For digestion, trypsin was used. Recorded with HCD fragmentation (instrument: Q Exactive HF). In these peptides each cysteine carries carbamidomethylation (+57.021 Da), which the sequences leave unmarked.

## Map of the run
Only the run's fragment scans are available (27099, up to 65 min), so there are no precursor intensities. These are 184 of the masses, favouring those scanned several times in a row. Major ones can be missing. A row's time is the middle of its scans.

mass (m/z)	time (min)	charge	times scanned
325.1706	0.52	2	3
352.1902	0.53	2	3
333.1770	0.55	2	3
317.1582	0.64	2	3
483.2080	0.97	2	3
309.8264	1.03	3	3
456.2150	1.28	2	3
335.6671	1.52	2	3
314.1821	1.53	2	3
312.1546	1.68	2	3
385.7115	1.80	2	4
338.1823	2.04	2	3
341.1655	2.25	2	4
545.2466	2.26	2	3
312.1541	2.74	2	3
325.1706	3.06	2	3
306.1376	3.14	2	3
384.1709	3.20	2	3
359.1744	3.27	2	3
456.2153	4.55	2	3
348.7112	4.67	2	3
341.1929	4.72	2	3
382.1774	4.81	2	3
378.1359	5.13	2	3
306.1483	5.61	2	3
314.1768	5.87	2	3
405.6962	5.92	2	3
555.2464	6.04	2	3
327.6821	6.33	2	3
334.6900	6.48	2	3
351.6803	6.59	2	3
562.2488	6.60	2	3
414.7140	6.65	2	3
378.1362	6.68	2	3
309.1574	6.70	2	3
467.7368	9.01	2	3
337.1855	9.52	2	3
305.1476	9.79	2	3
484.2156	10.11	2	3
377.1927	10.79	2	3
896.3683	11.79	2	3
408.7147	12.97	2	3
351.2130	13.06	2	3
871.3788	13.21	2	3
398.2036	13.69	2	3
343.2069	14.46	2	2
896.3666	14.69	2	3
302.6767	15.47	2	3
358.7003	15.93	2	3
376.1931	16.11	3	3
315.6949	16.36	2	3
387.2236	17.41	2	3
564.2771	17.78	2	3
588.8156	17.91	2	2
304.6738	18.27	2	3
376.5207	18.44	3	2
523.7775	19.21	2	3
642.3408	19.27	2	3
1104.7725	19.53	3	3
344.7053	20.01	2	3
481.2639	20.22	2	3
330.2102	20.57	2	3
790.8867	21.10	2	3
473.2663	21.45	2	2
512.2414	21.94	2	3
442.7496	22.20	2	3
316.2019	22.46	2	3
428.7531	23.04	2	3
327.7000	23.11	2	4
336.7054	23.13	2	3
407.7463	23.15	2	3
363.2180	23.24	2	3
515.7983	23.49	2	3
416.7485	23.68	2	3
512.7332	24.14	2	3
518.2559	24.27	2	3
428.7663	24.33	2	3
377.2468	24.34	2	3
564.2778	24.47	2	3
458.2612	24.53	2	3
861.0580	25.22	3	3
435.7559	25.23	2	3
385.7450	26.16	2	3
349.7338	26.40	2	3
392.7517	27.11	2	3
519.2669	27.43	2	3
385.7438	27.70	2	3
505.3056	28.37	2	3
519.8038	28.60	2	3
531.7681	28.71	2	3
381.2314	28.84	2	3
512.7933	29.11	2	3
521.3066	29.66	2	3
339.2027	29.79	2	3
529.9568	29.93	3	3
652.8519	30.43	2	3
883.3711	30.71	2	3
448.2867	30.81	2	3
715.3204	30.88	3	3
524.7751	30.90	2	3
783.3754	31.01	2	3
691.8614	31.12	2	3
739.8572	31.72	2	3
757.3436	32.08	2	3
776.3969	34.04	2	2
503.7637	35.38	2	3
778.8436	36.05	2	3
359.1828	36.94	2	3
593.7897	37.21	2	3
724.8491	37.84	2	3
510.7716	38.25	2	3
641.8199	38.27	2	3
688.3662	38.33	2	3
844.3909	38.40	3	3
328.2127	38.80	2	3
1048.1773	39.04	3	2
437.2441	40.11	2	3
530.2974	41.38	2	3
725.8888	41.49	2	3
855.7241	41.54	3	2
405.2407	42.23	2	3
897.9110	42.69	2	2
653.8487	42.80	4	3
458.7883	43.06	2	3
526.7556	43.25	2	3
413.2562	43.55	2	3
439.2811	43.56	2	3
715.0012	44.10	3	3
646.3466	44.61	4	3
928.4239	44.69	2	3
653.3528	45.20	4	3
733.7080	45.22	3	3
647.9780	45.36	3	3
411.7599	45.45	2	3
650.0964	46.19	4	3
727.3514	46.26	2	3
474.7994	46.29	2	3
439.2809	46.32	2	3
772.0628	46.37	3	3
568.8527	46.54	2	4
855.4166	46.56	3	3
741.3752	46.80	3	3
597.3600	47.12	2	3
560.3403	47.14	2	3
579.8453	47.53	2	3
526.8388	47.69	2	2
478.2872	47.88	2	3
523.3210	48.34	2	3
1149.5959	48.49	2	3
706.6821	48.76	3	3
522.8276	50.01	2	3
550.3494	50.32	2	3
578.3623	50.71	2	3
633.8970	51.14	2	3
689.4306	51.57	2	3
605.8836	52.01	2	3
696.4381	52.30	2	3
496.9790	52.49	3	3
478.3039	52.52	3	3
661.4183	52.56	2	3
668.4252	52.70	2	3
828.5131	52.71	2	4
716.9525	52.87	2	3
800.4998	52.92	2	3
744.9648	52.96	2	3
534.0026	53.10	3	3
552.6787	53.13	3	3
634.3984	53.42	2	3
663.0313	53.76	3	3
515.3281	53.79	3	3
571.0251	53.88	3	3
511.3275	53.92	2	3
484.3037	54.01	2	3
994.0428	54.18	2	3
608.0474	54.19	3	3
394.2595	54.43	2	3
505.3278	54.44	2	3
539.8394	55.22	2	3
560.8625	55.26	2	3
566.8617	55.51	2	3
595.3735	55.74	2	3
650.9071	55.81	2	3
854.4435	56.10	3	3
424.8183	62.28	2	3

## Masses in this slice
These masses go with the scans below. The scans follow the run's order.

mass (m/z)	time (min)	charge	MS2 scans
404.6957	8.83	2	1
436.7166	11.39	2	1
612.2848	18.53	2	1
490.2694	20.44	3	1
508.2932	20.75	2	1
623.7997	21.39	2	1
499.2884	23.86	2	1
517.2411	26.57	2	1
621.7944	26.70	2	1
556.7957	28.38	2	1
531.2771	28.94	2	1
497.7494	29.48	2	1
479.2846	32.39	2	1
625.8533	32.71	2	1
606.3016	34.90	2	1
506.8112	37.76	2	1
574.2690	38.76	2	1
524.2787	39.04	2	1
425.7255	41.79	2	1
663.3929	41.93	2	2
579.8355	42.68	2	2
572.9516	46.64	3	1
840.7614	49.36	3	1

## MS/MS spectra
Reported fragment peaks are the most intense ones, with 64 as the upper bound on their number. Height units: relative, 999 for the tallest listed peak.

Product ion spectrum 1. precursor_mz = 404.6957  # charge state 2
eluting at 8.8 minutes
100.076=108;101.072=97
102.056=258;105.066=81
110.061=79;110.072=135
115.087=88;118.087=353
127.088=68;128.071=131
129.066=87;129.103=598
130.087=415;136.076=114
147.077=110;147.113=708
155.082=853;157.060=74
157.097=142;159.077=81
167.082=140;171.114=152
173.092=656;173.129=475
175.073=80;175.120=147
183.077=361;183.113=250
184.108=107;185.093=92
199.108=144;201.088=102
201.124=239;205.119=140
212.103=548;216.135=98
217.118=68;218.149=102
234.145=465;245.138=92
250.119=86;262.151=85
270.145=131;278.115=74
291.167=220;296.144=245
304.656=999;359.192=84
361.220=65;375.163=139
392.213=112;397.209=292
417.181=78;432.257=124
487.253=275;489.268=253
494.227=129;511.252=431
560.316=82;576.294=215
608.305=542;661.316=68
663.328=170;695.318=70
Peptide call: EAPNYSK
Estimated confidence: probable, 90%
Explained peaks: {"147.11": "y1", "234.15": "y2", "397.21": "y3", "511.25": "y4", "608.31": "y5", "304.66": "y5 2+", "201.09": "b2", "129.10": "y1-H2O", "130.09": "y1-NH3", "216.14": "y2-H2O", "217.12": "y2-NH3", "494.23": "y4-NH3", "296.14": "y5-NH3 2+", "183.08": "b2-H2O", "102.06": "a1", "173.09": "a2", "270.15": "a3", "184.11": "internal-PN-CO", "212.10": "internal-PN", "250.12": "internal-NY-CO", "278.12": "internal-NY", "136.08": "Y immonium"}

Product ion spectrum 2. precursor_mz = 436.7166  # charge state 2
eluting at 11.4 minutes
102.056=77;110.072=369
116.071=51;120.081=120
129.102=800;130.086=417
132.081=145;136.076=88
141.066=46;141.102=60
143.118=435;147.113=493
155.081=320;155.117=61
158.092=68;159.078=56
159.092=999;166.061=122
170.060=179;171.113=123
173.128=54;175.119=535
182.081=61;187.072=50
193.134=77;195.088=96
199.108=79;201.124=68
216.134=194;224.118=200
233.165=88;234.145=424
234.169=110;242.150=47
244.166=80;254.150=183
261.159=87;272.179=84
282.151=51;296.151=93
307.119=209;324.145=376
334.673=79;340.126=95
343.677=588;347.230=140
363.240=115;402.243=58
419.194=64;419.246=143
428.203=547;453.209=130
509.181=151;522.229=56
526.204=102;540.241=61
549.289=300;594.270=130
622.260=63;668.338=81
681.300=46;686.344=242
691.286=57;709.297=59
Peptide call: WHSDISK
Estimated confidence: secure, 98%
Explained peaks: {"147.11": "y1", "234.15": "y2", "347.23": "y3", "549.29": "y5", "686.34": "y6", "343.68": "y6 2+", "324.15": "b2", "526.20": "b4", "129.10": "y1-H2O", "130.09": "y1-NH3", "216.13": "y2-H2O", "668.34": "y6-H2O", "334.67": "y6-H2O 2+", "296.15": "a2", "428.20": "prec-NH3 2+", "173.13": "internal-IS-CO", "201.12": "internal-IS", "340.13": "internal-HSD", "453.21": "internal-HSDI", "110.07": "H immonium", "159.09": "W immonium"}

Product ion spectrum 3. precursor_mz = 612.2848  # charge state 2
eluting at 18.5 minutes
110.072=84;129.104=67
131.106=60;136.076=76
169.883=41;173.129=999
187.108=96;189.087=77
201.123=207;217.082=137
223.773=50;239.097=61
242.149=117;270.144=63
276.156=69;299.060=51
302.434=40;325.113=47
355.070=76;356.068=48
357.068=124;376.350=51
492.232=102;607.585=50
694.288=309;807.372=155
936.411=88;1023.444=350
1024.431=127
Peptide call: SLSEISDSEEK
Estimated confidence: secure, 99%
Explained peaks: {"276.16": "y2", "492.23": "y4", "694.29": "y6", "807.37": "y7", "936.41": "y8", "1023.44": "y9", "201.12": "b2", "129.10": "y1-H2O", "270.14": "b3-H2O", "173.13": "a2", "189.09": "internal-SE-CO", "217.08": "internal-SE"}

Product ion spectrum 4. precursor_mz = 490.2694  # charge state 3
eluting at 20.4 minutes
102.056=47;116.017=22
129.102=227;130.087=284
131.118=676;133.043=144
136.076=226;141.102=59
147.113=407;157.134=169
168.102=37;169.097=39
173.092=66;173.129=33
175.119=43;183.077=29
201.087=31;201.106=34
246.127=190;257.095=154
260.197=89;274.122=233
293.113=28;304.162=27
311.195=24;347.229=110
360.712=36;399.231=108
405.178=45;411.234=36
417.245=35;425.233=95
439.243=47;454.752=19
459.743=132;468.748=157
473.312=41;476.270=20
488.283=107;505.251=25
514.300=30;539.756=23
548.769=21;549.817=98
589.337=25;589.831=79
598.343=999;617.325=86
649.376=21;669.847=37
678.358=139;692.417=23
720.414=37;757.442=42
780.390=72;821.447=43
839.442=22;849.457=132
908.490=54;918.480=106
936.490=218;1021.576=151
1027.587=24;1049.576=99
Peptide call: ICPANRPLAESIK
Estimated confidence: secure, 99%
Explained peaks: {"147.11": "y1", "260.20": "y2", "347.23": "y3", "476.27": "y4", "757.44": "y7", "1027.59": "y9", "514.30": "y9 2+", "549.82": "y10 2+", "598.34": "y11 2+", "399.23": "y11 3+", "678.36": "y12 2+", "274.12": "b2", "129.10": "y1-H2O", "130.09": "y1-NH3", "589.34": "y11-H2O 2+", "589.83": "y11-NH3 2+", "669.85": "y12-NH3 2+", "246.13": "a2", "141.10": "internal-PA-CO", "169.10": "internal-PA", "173.09": "internal-AE-CO", "183.08": "internal-AE-H2O", "201.09": "internal-AE", "439.24": "internal-PANR", "649.38": "internal-PANRPL", "102.06": "E immonium", "133.04": "C(cam) immonium"}

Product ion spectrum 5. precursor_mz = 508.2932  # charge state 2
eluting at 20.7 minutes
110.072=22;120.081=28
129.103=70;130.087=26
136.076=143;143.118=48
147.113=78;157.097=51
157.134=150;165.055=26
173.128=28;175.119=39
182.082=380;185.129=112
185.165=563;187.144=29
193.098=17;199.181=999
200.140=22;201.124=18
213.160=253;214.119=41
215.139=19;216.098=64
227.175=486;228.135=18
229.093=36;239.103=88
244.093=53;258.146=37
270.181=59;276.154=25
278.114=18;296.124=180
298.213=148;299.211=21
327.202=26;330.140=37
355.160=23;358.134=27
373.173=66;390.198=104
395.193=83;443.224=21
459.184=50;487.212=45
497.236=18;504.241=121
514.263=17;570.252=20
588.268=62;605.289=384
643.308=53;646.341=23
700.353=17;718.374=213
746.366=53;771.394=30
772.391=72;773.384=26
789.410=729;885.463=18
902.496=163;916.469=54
Peptide call: ILAITNNEK
Estimated confidence: secure, 99%
Explained peaks: {"147.11": "y1", "276.15": "y2", "390.20": "y3", "504.24": "y4", "605.29": "y5", "718.37": "y6", "789.41": "y7", "902.50": "y8", "227.18": "b2", "298.21": "b3", "129.10": "y1-H2O", "130.09": "y1-NH3", "258.15": "y2-H2O", "373.17": "y3-NH3", "487.21": "y4-NH3", "588.27": "y5-NH3", "771.39": "y7-H2O", "772.39": "y7-NH3", "885.46": "y8-NH3", "199.18": "a2", "157.13": "internal-LA-CO", "185.13": "internal-LA", "187.14": "internal-IT-CO", "215.14": "internal-IT", "216.10": "internal-TN", "229.09": "internal-NN", "244.09": "internal-NE", "330.14": "internal-TNN", "358.13": "internal-NNE", "443.22": "internal-ITNN", "459.18": "internal-TNNE"}

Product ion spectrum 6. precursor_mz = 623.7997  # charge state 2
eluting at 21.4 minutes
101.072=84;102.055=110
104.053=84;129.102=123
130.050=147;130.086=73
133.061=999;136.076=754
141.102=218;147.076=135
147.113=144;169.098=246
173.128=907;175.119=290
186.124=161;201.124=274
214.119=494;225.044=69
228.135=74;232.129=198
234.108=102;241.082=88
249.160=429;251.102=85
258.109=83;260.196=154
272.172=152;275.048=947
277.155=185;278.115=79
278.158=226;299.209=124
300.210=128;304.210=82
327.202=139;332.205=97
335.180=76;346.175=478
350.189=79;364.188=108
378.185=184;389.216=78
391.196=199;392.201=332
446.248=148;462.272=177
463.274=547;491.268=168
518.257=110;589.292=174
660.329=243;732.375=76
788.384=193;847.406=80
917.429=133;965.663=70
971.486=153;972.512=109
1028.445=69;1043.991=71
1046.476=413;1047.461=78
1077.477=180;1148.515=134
Peptide call: SIEEQAAEVDR
Estimated confidence: secure, 99%
Explained peaks: {"175.12": "y1", "389.22": "y3", "518.26": "y4", "589.29": "y5", "660.33": "y6", "788.38": "y7", "917.43": "y8", "1046.48": "y9", "201.12": "b2", "1028.45": "y9-H2O", "173.13": "a2", "101.07": "Q immonium", "102.06": "E immonium"}

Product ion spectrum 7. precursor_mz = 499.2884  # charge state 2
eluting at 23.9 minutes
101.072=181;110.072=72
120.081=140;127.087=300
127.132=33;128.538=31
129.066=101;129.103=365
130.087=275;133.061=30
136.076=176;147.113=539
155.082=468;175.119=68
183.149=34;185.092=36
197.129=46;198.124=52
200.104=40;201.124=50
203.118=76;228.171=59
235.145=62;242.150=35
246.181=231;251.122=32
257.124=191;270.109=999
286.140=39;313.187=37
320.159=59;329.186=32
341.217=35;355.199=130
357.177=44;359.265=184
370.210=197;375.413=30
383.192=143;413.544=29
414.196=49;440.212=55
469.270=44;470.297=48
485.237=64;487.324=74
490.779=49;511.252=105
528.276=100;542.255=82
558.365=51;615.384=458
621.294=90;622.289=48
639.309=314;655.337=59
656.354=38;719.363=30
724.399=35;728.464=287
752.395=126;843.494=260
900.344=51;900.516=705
Peptide call: PGDLGAQIVK
Estimated confidence: secure, 99%
Explained peaks: {"147.11": "y1", "246.18": "y2", "359.27": "y3", "487.32": "y4", "558.37": "y5", "615.38": "y6", "728.46": "y7", "843.49": "y8", "900.52": "y9", "155.08": "b2", "270.11": "b3", "383.19": "b4", "440.21": "b5", "511.25": "b6", "639.31": "b7", "752.40": "b8", "129.10": "y1-H2O", "130.09": "y1-NH3", "228.17": "y2-H2O", "470.30": "y4-NH3", "621.29": "b7-H2O", "622.29": "b7-NH3", "127.09": "a2", "355.20": "a4", "724.40": "a8", "490.78": "prec-NH3 2+", "129.07": "internal-GA", "200.10": "internal-AQ", "242.15": "internal-QI", "257.12": "internal-GAQ", "286.14": "internal-GDL", "313.19": "internal-AQI", "341.22": "internal-QIV", "357.18": "internal-DLGA", "370.21": "internal-LGAQ", "101.07": "Q immonium"}

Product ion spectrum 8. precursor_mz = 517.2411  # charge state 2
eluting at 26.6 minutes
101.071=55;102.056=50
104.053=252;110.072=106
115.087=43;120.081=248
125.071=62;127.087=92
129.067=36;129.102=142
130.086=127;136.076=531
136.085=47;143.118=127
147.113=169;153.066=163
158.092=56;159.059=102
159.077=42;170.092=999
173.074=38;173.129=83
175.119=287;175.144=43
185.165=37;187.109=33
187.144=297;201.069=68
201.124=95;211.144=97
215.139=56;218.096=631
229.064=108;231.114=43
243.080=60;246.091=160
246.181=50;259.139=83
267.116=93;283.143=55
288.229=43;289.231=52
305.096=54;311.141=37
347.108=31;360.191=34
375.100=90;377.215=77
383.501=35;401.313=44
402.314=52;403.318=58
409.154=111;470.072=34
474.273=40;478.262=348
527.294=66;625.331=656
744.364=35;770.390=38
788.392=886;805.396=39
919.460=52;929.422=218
Peptide call: NMYFTTTR
Estimated confidence: secure, 99%
Explained peaks: {"175.12": "y1", "377.22": "y3", "478.26": "y4", "625.33": "y5", "788.39": "y6", "246.09": "b2", "409.15": "b3", "158.09": "y1-NH3", "259.14": "y2-NH3", "360.19": "y3-NH3", "770.39": "y6-H2O", "229.06": "b2-NH3", "218.10": "a2", "283.14": "internal-YF-CO", "311.14": "internal-YF", "104.05": "M immonium", "120.08": "F immonium", "136.08": "Y immonium"}

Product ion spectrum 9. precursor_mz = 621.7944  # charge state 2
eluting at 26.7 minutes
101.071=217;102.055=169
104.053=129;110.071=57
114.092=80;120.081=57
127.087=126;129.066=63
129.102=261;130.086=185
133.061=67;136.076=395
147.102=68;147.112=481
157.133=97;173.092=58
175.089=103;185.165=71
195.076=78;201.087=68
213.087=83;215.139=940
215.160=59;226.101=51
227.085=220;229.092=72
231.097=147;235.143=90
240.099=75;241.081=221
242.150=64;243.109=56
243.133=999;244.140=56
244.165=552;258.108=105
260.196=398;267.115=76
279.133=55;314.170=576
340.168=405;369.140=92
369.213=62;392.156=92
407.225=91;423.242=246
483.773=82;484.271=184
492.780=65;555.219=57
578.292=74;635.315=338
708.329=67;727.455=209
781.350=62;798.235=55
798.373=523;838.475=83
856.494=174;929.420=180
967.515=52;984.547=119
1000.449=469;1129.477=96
Peptide call: LEAMYGGNYPK
Estimated confidence: secure, 99%
Explained peaks: {"147.11": "y1", "244.17": "y2", "407.23": "y3", "578.29": "y5", "635.32": "y6", "798.37": "y7", "929.42": "y8", "1000.45": "y9", "243.13": "b2", "314.17": "b3", "129.10": "y1-H2O", "130.09": "y1-NH3", "781.35": "y7-NH3", "215.14": "a2", "173.09": "internal-EA-CO", "201.09": "internal-EA", "229.09": "internal-GGN", "392.16": "internal-YGGN", "102.06": "E immonium", "104.05": "M immonium", "136.08": "Y immonium"}

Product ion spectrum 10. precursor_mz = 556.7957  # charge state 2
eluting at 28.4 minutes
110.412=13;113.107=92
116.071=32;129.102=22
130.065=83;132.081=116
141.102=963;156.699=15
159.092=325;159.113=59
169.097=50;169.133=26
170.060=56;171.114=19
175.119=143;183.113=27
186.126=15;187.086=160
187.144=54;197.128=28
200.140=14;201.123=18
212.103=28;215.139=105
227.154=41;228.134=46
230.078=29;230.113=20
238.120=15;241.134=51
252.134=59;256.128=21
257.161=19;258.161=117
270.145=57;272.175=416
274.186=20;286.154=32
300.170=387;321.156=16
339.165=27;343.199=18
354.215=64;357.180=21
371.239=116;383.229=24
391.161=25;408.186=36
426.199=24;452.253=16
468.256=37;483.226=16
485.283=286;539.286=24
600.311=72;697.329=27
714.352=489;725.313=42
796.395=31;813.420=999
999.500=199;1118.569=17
Peptide call: IWVNDNPVR
Estimated confidence: secure, 99%
Explained peaks: {"175.12": "y1", "274.19": "y2", "371.24": "y3", "485.28": "y4", "600.31": "y5", "714.35": "y6", "813.42": "y7", "999.50": "y8", "300.17": "b2", "257.16": "y2-NH3", "354.22": "y3-NH3", "468.26": "y4-NH3", "697.33": "y6-NH3", "796.40": "y7-NH3", "272.18": "a2", "169.13": "internal-PV-CO", "197.13": "internal-PV", "212.10": "internal-NP", "230.08": "internal-ND", "258.16": "internal-WV-CO", "286.15": "internal-WV", "426.20": "internal-DNPV", "159.09": "W immonium"}

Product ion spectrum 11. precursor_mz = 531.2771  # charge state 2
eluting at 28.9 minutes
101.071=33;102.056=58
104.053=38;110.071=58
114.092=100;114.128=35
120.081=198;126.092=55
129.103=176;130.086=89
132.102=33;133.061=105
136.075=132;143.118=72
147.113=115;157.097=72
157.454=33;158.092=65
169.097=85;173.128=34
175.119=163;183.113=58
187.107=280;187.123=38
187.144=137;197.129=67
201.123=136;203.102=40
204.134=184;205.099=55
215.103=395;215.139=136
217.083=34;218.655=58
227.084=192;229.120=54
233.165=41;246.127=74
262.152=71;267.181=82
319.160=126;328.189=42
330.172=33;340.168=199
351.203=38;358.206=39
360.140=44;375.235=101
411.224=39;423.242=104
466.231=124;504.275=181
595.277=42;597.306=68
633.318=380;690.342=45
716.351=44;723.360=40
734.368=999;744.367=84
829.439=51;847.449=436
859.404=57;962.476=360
Peptide call: VDITEEISR
Estimated confidence: secure, 99%
Explained peaks: {"175.12": "y1", "262.15": "y2", "375.24": "y3", "504.28": "y4", "633.32": "y5", "734.37": "y6", "847.45": "y7", "962.48": "y8", "215.10": "b2", "328.19": "b3", "158.09": "y1-NH3", "358.21": "y3-NH3", "716.35": "y6-H2O", "829.44": "y7-H2O", "411.22": "b4-H2O", "187.11": "a2", "173.13": "internal-IS-CO", "183.11": "internal-IS-H2O", "187.14": "internal-IT-CO", "197.13": "internal-IT-H2O", "201.12": "internal-IS", "215.14": "internal-IT", "229.12": "internal-DI", "360.14": "internal-TEE", "102.06": "E immonium"}

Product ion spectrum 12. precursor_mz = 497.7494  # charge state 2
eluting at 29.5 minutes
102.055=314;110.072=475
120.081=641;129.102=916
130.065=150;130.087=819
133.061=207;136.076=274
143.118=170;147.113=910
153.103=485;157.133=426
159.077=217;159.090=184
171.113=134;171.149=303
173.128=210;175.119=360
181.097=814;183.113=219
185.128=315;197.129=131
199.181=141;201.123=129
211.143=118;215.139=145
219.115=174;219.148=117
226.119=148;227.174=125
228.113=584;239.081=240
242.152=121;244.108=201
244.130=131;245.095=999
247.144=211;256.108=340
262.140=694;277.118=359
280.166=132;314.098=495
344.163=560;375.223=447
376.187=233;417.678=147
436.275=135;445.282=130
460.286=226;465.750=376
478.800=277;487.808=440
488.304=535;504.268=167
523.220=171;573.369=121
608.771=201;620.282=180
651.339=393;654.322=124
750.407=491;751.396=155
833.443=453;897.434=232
Peptide call: PM[Oxidation]VFEIDK
Estimated confidence: secure, 99%
Explained peaks: {"147.11": "y1", "262.14": "y2", "375.22": "y3", "504.27": "y4", "651.34": "y5", "750.41": "y6", "897.43": "y7", "245.10": "b2", "344.16": "b3", "620.28": "b5", "129.10": "y1-H2O", "130.09": "y1-NH3", "244.13": "y2-H2O", "833.44": "y7-CH4SO", "181.10": "b2-CH4SO", "280.17": "b3-CH4SO", "465.75": "prec-CH4SO 2+", "376.19": "internal-VFE", "523.22": "internal-M[Oxidation]VFE", "102.06": "E immonium", "120.08": "F immonium"}

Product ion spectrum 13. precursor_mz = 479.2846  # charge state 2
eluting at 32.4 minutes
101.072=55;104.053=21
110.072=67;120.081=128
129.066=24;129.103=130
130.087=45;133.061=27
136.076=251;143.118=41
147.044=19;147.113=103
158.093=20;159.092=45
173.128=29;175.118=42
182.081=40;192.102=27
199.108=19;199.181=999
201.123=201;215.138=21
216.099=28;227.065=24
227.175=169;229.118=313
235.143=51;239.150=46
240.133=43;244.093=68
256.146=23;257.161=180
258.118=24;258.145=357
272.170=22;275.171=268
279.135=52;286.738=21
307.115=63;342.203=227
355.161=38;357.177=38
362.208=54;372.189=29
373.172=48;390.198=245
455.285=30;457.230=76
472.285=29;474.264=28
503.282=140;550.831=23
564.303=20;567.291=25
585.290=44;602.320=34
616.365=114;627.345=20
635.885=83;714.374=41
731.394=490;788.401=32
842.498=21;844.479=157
Peptide call: IIDIIDQK
Estimated confidence: secure, 99%
Explained peaks: {"147.11": "y1", "275.17": "y2", "390.20": "y3", "503.28": "y4", "616.37": "y5", "731.39": "y6", "844.48": "y7", "227.18": "b2", "342.20": "b3", "455.29": "b4", "129.10": "y1-H2O", "130.09": "y1-NH3", "257.16": "y2-H2O", "258.15": "y2-NH3", "372.19": "y3-H2O", "373.17": "y3-NH3", "714.37": "y6-NH3", "199.18": "a2", "201.12": "internal-ID-CO", "216.10": "internal-DQ-CO", "229.12": "internal-ID", "244.09": "internal-DQ", "357.18": "internal-IDQ", "457.23": "internal-DIID", "101.07": "Q immonium"}

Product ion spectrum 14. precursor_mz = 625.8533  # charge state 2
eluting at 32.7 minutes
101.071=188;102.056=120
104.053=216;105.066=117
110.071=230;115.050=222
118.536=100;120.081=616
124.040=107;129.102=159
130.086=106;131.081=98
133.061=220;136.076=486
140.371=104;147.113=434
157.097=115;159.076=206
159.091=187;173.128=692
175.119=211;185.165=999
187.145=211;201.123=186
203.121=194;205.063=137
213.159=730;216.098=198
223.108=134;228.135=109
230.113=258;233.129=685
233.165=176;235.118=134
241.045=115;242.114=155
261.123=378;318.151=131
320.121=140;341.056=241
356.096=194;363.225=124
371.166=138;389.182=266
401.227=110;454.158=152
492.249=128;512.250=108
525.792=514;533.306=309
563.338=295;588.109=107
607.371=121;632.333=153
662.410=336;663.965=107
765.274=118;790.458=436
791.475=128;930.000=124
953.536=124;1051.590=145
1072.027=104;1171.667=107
Peptide call: not identified

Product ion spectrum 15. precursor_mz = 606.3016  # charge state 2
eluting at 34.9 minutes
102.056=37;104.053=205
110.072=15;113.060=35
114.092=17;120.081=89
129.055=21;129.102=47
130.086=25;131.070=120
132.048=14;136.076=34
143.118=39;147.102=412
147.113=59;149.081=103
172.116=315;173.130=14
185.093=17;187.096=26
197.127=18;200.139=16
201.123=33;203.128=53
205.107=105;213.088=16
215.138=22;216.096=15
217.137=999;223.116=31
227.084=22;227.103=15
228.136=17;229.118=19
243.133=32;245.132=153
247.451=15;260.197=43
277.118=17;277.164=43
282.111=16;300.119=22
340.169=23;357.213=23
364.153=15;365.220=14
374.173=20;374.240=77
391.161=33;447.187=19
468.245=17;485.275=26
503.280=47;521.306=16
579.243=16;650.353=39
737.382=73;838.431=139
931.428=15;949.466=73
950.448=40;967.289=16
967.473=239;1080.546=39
Peptide call: MIETSFENLK
Estimated confidence: secure, 99%
Explained peaks: {"147.11": "y1", "260.20": "y2", "374.24": "y3", "503.28": "y4", "650.35": "y5", "737.38": "y6", "838.43": "y7", "967.47": "y8", "1080.55": "y9", "245.13": "b2", "374.17": "b3", "129.10": "y1-H2O", "130.09": "y1-NH3", "357.21": "y3-NH3", "485.28": "y4-H2O", "949.47": "y8-H2O", "950.45": "y8-NH3", "217.14": "a2", "200.14": "internal-NL-CO", "215.14": "internal-IE-CO", "228.14": "internal-NL", "243.13": "internal-IE", "277.12": "internal-FE", "391.16": "internal-FEN", "102.06": "E immonium", "104.05": "M immonium", "120.08": "F immonium"}

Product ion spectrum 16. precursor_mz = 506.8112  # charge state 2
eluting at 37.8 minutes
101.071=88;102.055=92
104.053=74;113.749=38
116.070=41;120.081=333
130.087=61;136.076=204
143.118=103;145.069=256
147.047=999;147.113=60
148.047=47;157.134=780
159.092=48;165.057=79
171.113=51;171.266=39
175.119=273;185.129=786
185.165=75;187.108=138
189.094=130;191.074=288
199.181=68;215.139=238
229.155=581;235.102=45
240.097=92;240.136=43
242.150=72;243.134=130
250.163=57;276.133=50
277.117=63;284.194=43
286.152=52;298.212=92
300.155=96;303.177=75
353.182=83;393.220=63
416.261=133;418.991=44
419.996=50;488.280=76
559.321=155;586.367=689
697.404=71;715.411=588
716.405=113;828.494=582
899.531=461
Peptide call: IALEGIIQR
Estimated confidence: secure, 99%
Explained peaks: {"175.12": "y1", "303.18": "y2", "416.26": "y3", "586.37": "y5", "715.41": "y6", "828.49": "y7", "899.53": "y8", "185.13": "b2", "298.21": "b3", "286.15": "y2-NH3", "697.40": "y6-H2O", "157.13": "a2", "143.12": "internal-GI-CO", "171.11": "internal-GI", "215.14": "internal-LE-CO", "242.15": "internal-IQ", "243.13": "internal-LE", "300.16": "internal-LEG", "101.07": "Q immonium", "102.06": "E immonium"}

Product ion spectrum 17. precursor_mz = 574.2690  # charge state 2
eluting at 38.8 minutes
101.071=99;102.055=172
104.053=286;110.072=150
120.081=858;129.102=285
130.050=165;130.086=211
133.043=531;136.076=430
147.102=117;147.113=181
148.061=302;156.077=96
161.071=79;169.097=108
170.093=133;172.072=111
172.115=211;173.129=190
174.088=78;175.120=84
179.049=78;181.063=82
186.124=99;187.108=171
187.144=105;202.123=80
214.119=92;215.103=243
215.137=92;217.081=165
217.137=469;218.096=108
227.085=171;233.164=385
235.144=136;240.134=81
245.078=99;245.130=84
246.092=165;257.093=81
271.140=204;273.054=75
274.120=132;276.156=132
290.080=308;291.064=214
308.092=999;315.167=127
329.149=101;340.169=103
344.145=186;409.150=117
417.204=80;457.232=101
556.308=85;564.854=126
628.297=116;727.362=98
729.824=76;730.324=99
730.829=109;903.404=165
Peptide call: VDELGNVICE
Estimated confidence: secure, 99%
Explained peaks: {"148.06": "y1", "308.09": "y2", "215.10": "b2", "344.15": "b3", "457.23": "b4", "628.30": "b6", "727.36": "b7", "130.05": "y1-H2O", "290.08": "y2-H2O", "187.11": "a2", "271.14": "internal-GNV", "102.06": "E immonium", "133.04": "C(cam) immonium"}

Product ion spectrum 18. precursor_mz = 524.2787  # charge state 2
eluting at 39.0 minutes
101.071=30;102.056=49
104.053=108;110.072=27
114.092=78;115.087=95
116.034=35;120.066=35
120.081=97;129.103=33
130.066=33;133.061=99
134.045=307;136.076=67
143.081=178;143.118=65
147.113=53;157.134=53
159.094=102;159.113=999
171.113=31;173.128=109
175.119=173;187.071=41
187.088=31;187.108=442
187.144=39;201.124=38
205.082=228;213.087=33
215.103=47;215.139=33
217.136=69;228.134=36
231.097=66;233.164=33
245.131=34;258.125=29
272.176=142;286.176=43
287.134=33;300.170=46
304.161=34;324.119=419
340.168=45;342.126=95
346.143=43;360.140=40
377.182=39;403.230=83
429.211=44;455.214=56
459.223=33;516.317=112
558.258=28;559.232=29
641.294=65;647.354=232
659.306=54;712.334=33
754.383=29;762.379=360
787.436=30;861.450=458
Peptide call: SVVDMIVER
Estimated confidence: secure, 99%
Explained peaks: {"175.12": "y1", "304.16": "y2", "403.23": "y3", "516.32": "y4", "647.35": "y5", "762.38": "y6", "861.45": "y7", "187.11": "b2", "286.18": "b3", "287.13": "y2-NH3", "159.11": "a2", "215.10": "internal-VD", "217.14": "internal-MI-CO", "245.13": "internal-MI", "346.14": "internal-VDM", "102.06": "E immonium", "104.05": "M immonium"}

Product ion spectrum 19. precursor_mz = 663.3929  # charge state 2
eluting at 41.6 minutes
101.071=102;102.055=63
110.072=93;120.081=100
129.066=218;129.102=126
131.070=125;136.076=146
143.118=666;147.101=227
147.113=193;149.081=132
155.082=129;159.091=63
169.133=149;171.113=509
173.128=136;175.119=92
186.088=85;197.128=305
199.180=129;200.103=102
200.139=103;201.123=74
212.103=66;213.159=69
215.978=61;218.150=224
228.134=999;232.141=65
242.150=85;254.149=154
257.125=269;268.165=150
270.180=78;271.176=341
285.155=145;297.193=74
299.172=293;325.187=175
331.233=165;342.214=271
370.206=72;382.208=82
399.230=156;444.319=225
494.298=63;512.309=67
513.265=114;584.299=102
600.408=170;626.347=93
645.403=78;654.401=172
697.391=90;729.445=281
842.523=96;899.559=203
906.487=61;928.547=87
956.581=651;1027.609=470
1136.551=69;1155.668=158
Peptide call: GLGAAGGIEGVIIAK
Estimated confidence: secure, 99%
Explained peaks: {"147.11": "y1", "218.15": "y2", "331.23": "y3", "444.32": "y4", "600.41": "y6", "729.45": "y7", "842.52": "y8", "899.56": "y9", "956.58": "y10", "1027.61": "y11", "1155.67": "y13", "171.11": "b2", "228.13": "b3", "299.17": "b4", "370.21": "b5", "129.10": "y1-H2O", "201.12": "y2-NH3", "143.12": "a2", "200.14": "a3", "271.18": "a4", "342.21": "a5", "101.07": "internal-GA-CO", "129.07": "internal-GA", "186.09": "internal-AGG", "200.10": "internal-GAA", "213.16": "internal-VI", "242.15": "internal-LGA", "257.13": "internal-GAAG", "270.18": "internal-GVI", "102.06": "E immonium"}

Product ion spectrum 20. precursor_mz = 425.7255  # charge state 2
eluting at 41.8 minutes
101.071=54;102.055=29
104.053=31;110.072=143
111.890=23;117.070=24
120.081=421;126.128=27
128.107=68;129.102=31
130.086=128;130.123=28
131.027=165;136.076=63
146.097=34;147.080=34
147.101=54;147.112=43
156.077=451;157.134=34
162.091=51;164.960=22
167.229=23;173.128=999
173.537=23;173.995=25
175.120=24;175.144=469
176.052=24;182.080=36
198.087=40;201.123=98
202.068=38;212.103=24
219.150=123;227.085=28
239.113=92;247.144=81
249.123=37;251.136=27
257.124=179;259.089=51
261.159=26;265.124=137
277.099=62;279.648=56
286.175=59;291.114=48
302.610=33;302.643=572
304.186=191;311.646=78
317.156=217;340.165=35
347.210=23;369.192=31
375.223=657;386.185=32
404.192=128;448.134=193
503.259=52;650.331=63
Peptide call: SIFVFTH
Estimated confidence: secure, 98%
Explained peaks: {"156.08": "y1", "257.12": "y2", "404.19": "y3", "503.26": "y4", "650.33": "y5", "201.12": "b2", "239.11": "y2-H2O", "386.19": "y3-H2O", "173.13": "a2", "110.07": "H immonium", "120.08": "F immonium"}

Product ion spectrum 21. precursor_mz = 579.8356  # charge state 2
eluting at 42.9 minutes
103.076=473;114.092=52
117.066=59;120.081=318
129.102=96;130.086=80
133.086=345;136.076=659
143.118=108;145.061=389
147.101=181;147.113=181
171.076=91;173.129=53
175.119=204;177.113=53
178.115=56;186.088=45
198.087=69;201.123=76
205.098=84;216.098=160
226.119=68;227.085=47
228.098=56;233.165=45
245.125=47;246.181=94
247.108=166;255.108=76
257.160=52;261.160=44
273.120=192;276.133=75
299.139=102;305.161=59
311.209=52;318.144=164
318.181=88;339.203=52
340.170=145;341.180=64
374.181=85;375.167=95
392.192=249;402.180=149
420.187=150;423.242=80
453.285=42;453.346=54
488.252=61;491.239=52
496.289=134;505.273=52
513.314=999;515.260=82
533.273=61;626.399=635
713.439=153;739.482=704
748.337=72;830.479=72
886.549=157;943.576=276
Peptide call: SGAGFILPGAIR
Estimated confidence: secure, 99%
Explained peaks: {"175.12": "y1", "513.31": "y5", "626.40": "y6", "739.48": "y7", "886.55": "y8", "943.58": "y9", "145.06": "b2", "216.10": "b3", "273.12": "b4", "420.19": "b5", "533.27": "b6", "496.29": "y5-NH3", "198.09": "b3-H2O", "255.11": "b4-H2O", "402.18": "b5-H2O", "515.26": "b6-H2O", "117.07": "a2", "245.13": "a4", "392.19": "a5", "186.09": "internal-GAG", "205.10": "internal-GF", "226.12": "internal-PGA", "233.17": "internal-FI-CO", "261.16": "internal-FI", "276.13": "internal-AGF", "318.18": "internal-GFI", "339.20": "internal-LPGA", "120.08": "F immonium"}

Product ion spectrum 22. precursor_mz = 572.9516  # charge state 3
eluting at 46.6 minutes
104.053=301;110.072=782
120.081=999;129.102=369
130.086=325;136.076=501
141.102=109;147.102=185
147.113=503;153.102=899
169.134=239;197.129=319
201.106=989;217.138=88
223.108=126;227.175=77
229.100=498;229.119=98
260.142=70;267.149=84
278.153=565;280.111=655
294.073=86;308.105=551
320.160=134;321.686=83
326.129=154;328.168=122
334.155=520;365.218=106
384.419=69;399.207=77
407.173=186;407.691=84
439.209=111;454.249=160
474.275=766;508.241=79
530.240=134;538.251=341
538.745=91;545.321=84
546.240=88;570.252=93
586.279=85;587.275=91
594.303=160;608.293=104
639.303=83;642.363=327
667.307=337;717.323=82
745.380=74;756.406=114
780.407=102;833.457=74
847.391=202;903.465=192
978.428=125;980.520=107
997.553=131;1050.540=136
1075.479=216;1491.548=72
Peptide call: PMIGMHFFNPAPVMK
Estimated confidence: secure, 99%
Explained peaks: {"147.11": "y1", "278.15": "y2", "474.28": "y4", "545.32": "y5", "642.36": "y6", "321.69": "y6 2+", "756.41": "y7", "903.47": "y8", "1050.54": "y9", "594.30": "y10 2+", "229.10": "b2", "399.21": "b4", "530.24": "b5", "667.31": "b6", "334.16": "b6 2+", "407.69": "b7 2+", "1075.48": "b9", "538.25": "b9 2+", "129.10": "y1-H2O", "130.09": "y1-NH3", "260.14": "y2-H2O", "201.11": "a2", "169.13": "internal-PV-CO", "197.13": "internal-PV", "326.13": "internal-GMH", "328.17": "internal-PVM", "365.22": "internal-PAPV", "439.21": "internal-IGMH", "104.05": "M immonium", "110.07": "H immonium", "120.08": "F immonium"}

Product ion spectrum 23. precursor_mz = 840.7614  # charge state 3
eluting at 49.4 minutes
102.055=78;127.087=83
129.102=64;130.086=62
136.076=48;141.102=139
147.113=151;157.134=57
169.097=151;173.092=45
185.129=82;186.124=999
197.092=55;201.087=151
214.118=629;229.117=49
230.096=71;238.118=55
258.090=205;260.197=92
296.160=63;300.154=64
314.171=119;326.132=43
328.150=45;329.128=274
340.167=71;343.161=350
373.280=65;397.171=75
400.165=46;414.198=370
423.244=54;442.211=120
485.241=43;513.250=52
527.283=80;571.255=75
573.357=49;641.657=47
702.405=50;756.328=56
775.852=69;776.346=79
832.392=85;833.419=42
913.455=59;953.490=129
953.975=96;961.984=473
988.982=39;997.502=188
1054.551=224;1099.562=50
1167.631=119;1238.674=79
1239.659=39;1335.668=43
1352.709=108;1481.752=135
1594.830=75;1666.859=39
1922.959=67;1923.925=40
Peptide call: NVEAIAPCALENAITNHEAELIK
Estimated confidence: secure, 99%
Explained peaks: {"147.11": "y1", "260.20": "y2", "373.28": "y3", "573.36": "y5", "702.41": "y6", "1054.55": "y9", "1167.63": "y10", "1238.67": "y11", "1352.71": "y12", "1481.75": "y13", "1594.83": "y14", "913.46": "y16 2+", "1922.96": "y17", "961.98": "y17 2+", "997.50": "y18 2+", "214.12": "b2", "343.16": "b3", "414.20": "b4", "527.28": "b5", "129.10": "y1-H2O", "130.09": "y1-NH3", "988.98": "y18-NH3 2+", "197.09": "b2-NH3", "326.13": "b3-NH3", "397.17": "b4-NH3", "186.12": "a2", "141.10": "internal-AP-CO", "157.13": "internal-AI-CO", "169.10": "internal-AP", "173.09": "internal-EA-CO", "185.13": "internal-AI", "201.09": "internal-EA", "229.12": "internal-VE", "230.10": "internal-PC-CO", "258.09": "internal-PC", "296.16": "internal-EAI-H2O", "300.15": "internal-VEA", "314.17": "internal-EAI", "329.13": "internal-APC", "400.17": "internal-APCA", "442.21": "internal-IAPC", "571.26": "internal-PCALE", "102.06": "E immonium"}

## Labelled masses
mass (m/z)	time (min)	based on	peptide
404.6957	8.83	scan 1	EAPNYSK
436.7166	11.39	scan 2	WHSDISK
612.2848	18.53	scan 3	SLSEISDSEEK
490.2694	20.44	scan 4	ICPANRPLAESIK
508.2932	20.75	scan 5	ILAITNNEK
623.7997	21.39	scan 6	SIEEQAAEVDR
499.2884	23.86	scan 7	PGDLGAQIVK
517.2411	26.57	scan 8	NMYFTTTR
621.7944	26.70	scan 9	LEAMYGGNYPK
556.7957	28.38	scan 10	IWVNDNPVR
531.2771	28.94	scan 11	VDITEEISR
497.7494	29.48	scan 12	PM[Oxidation]VFEIDK
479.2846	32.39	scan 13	IIDIIDQK
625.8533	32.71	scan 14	unassigned
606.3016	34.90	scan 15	MIETSFENLK
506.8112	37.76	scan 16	IALEGIIQR
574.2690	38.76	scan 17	VDELGNVICE
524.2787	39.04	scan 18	SVVDMIVER
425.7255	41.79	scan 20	SIFVFTH
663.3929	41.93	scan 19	GLGAAGGIEGVIIAK
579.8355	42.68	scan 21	SGAGFILPGAIR
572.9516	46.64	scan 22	PMIGMHFFNPAPVMK
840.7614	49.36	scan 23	NVEAIAPCALENAITNHEAELIK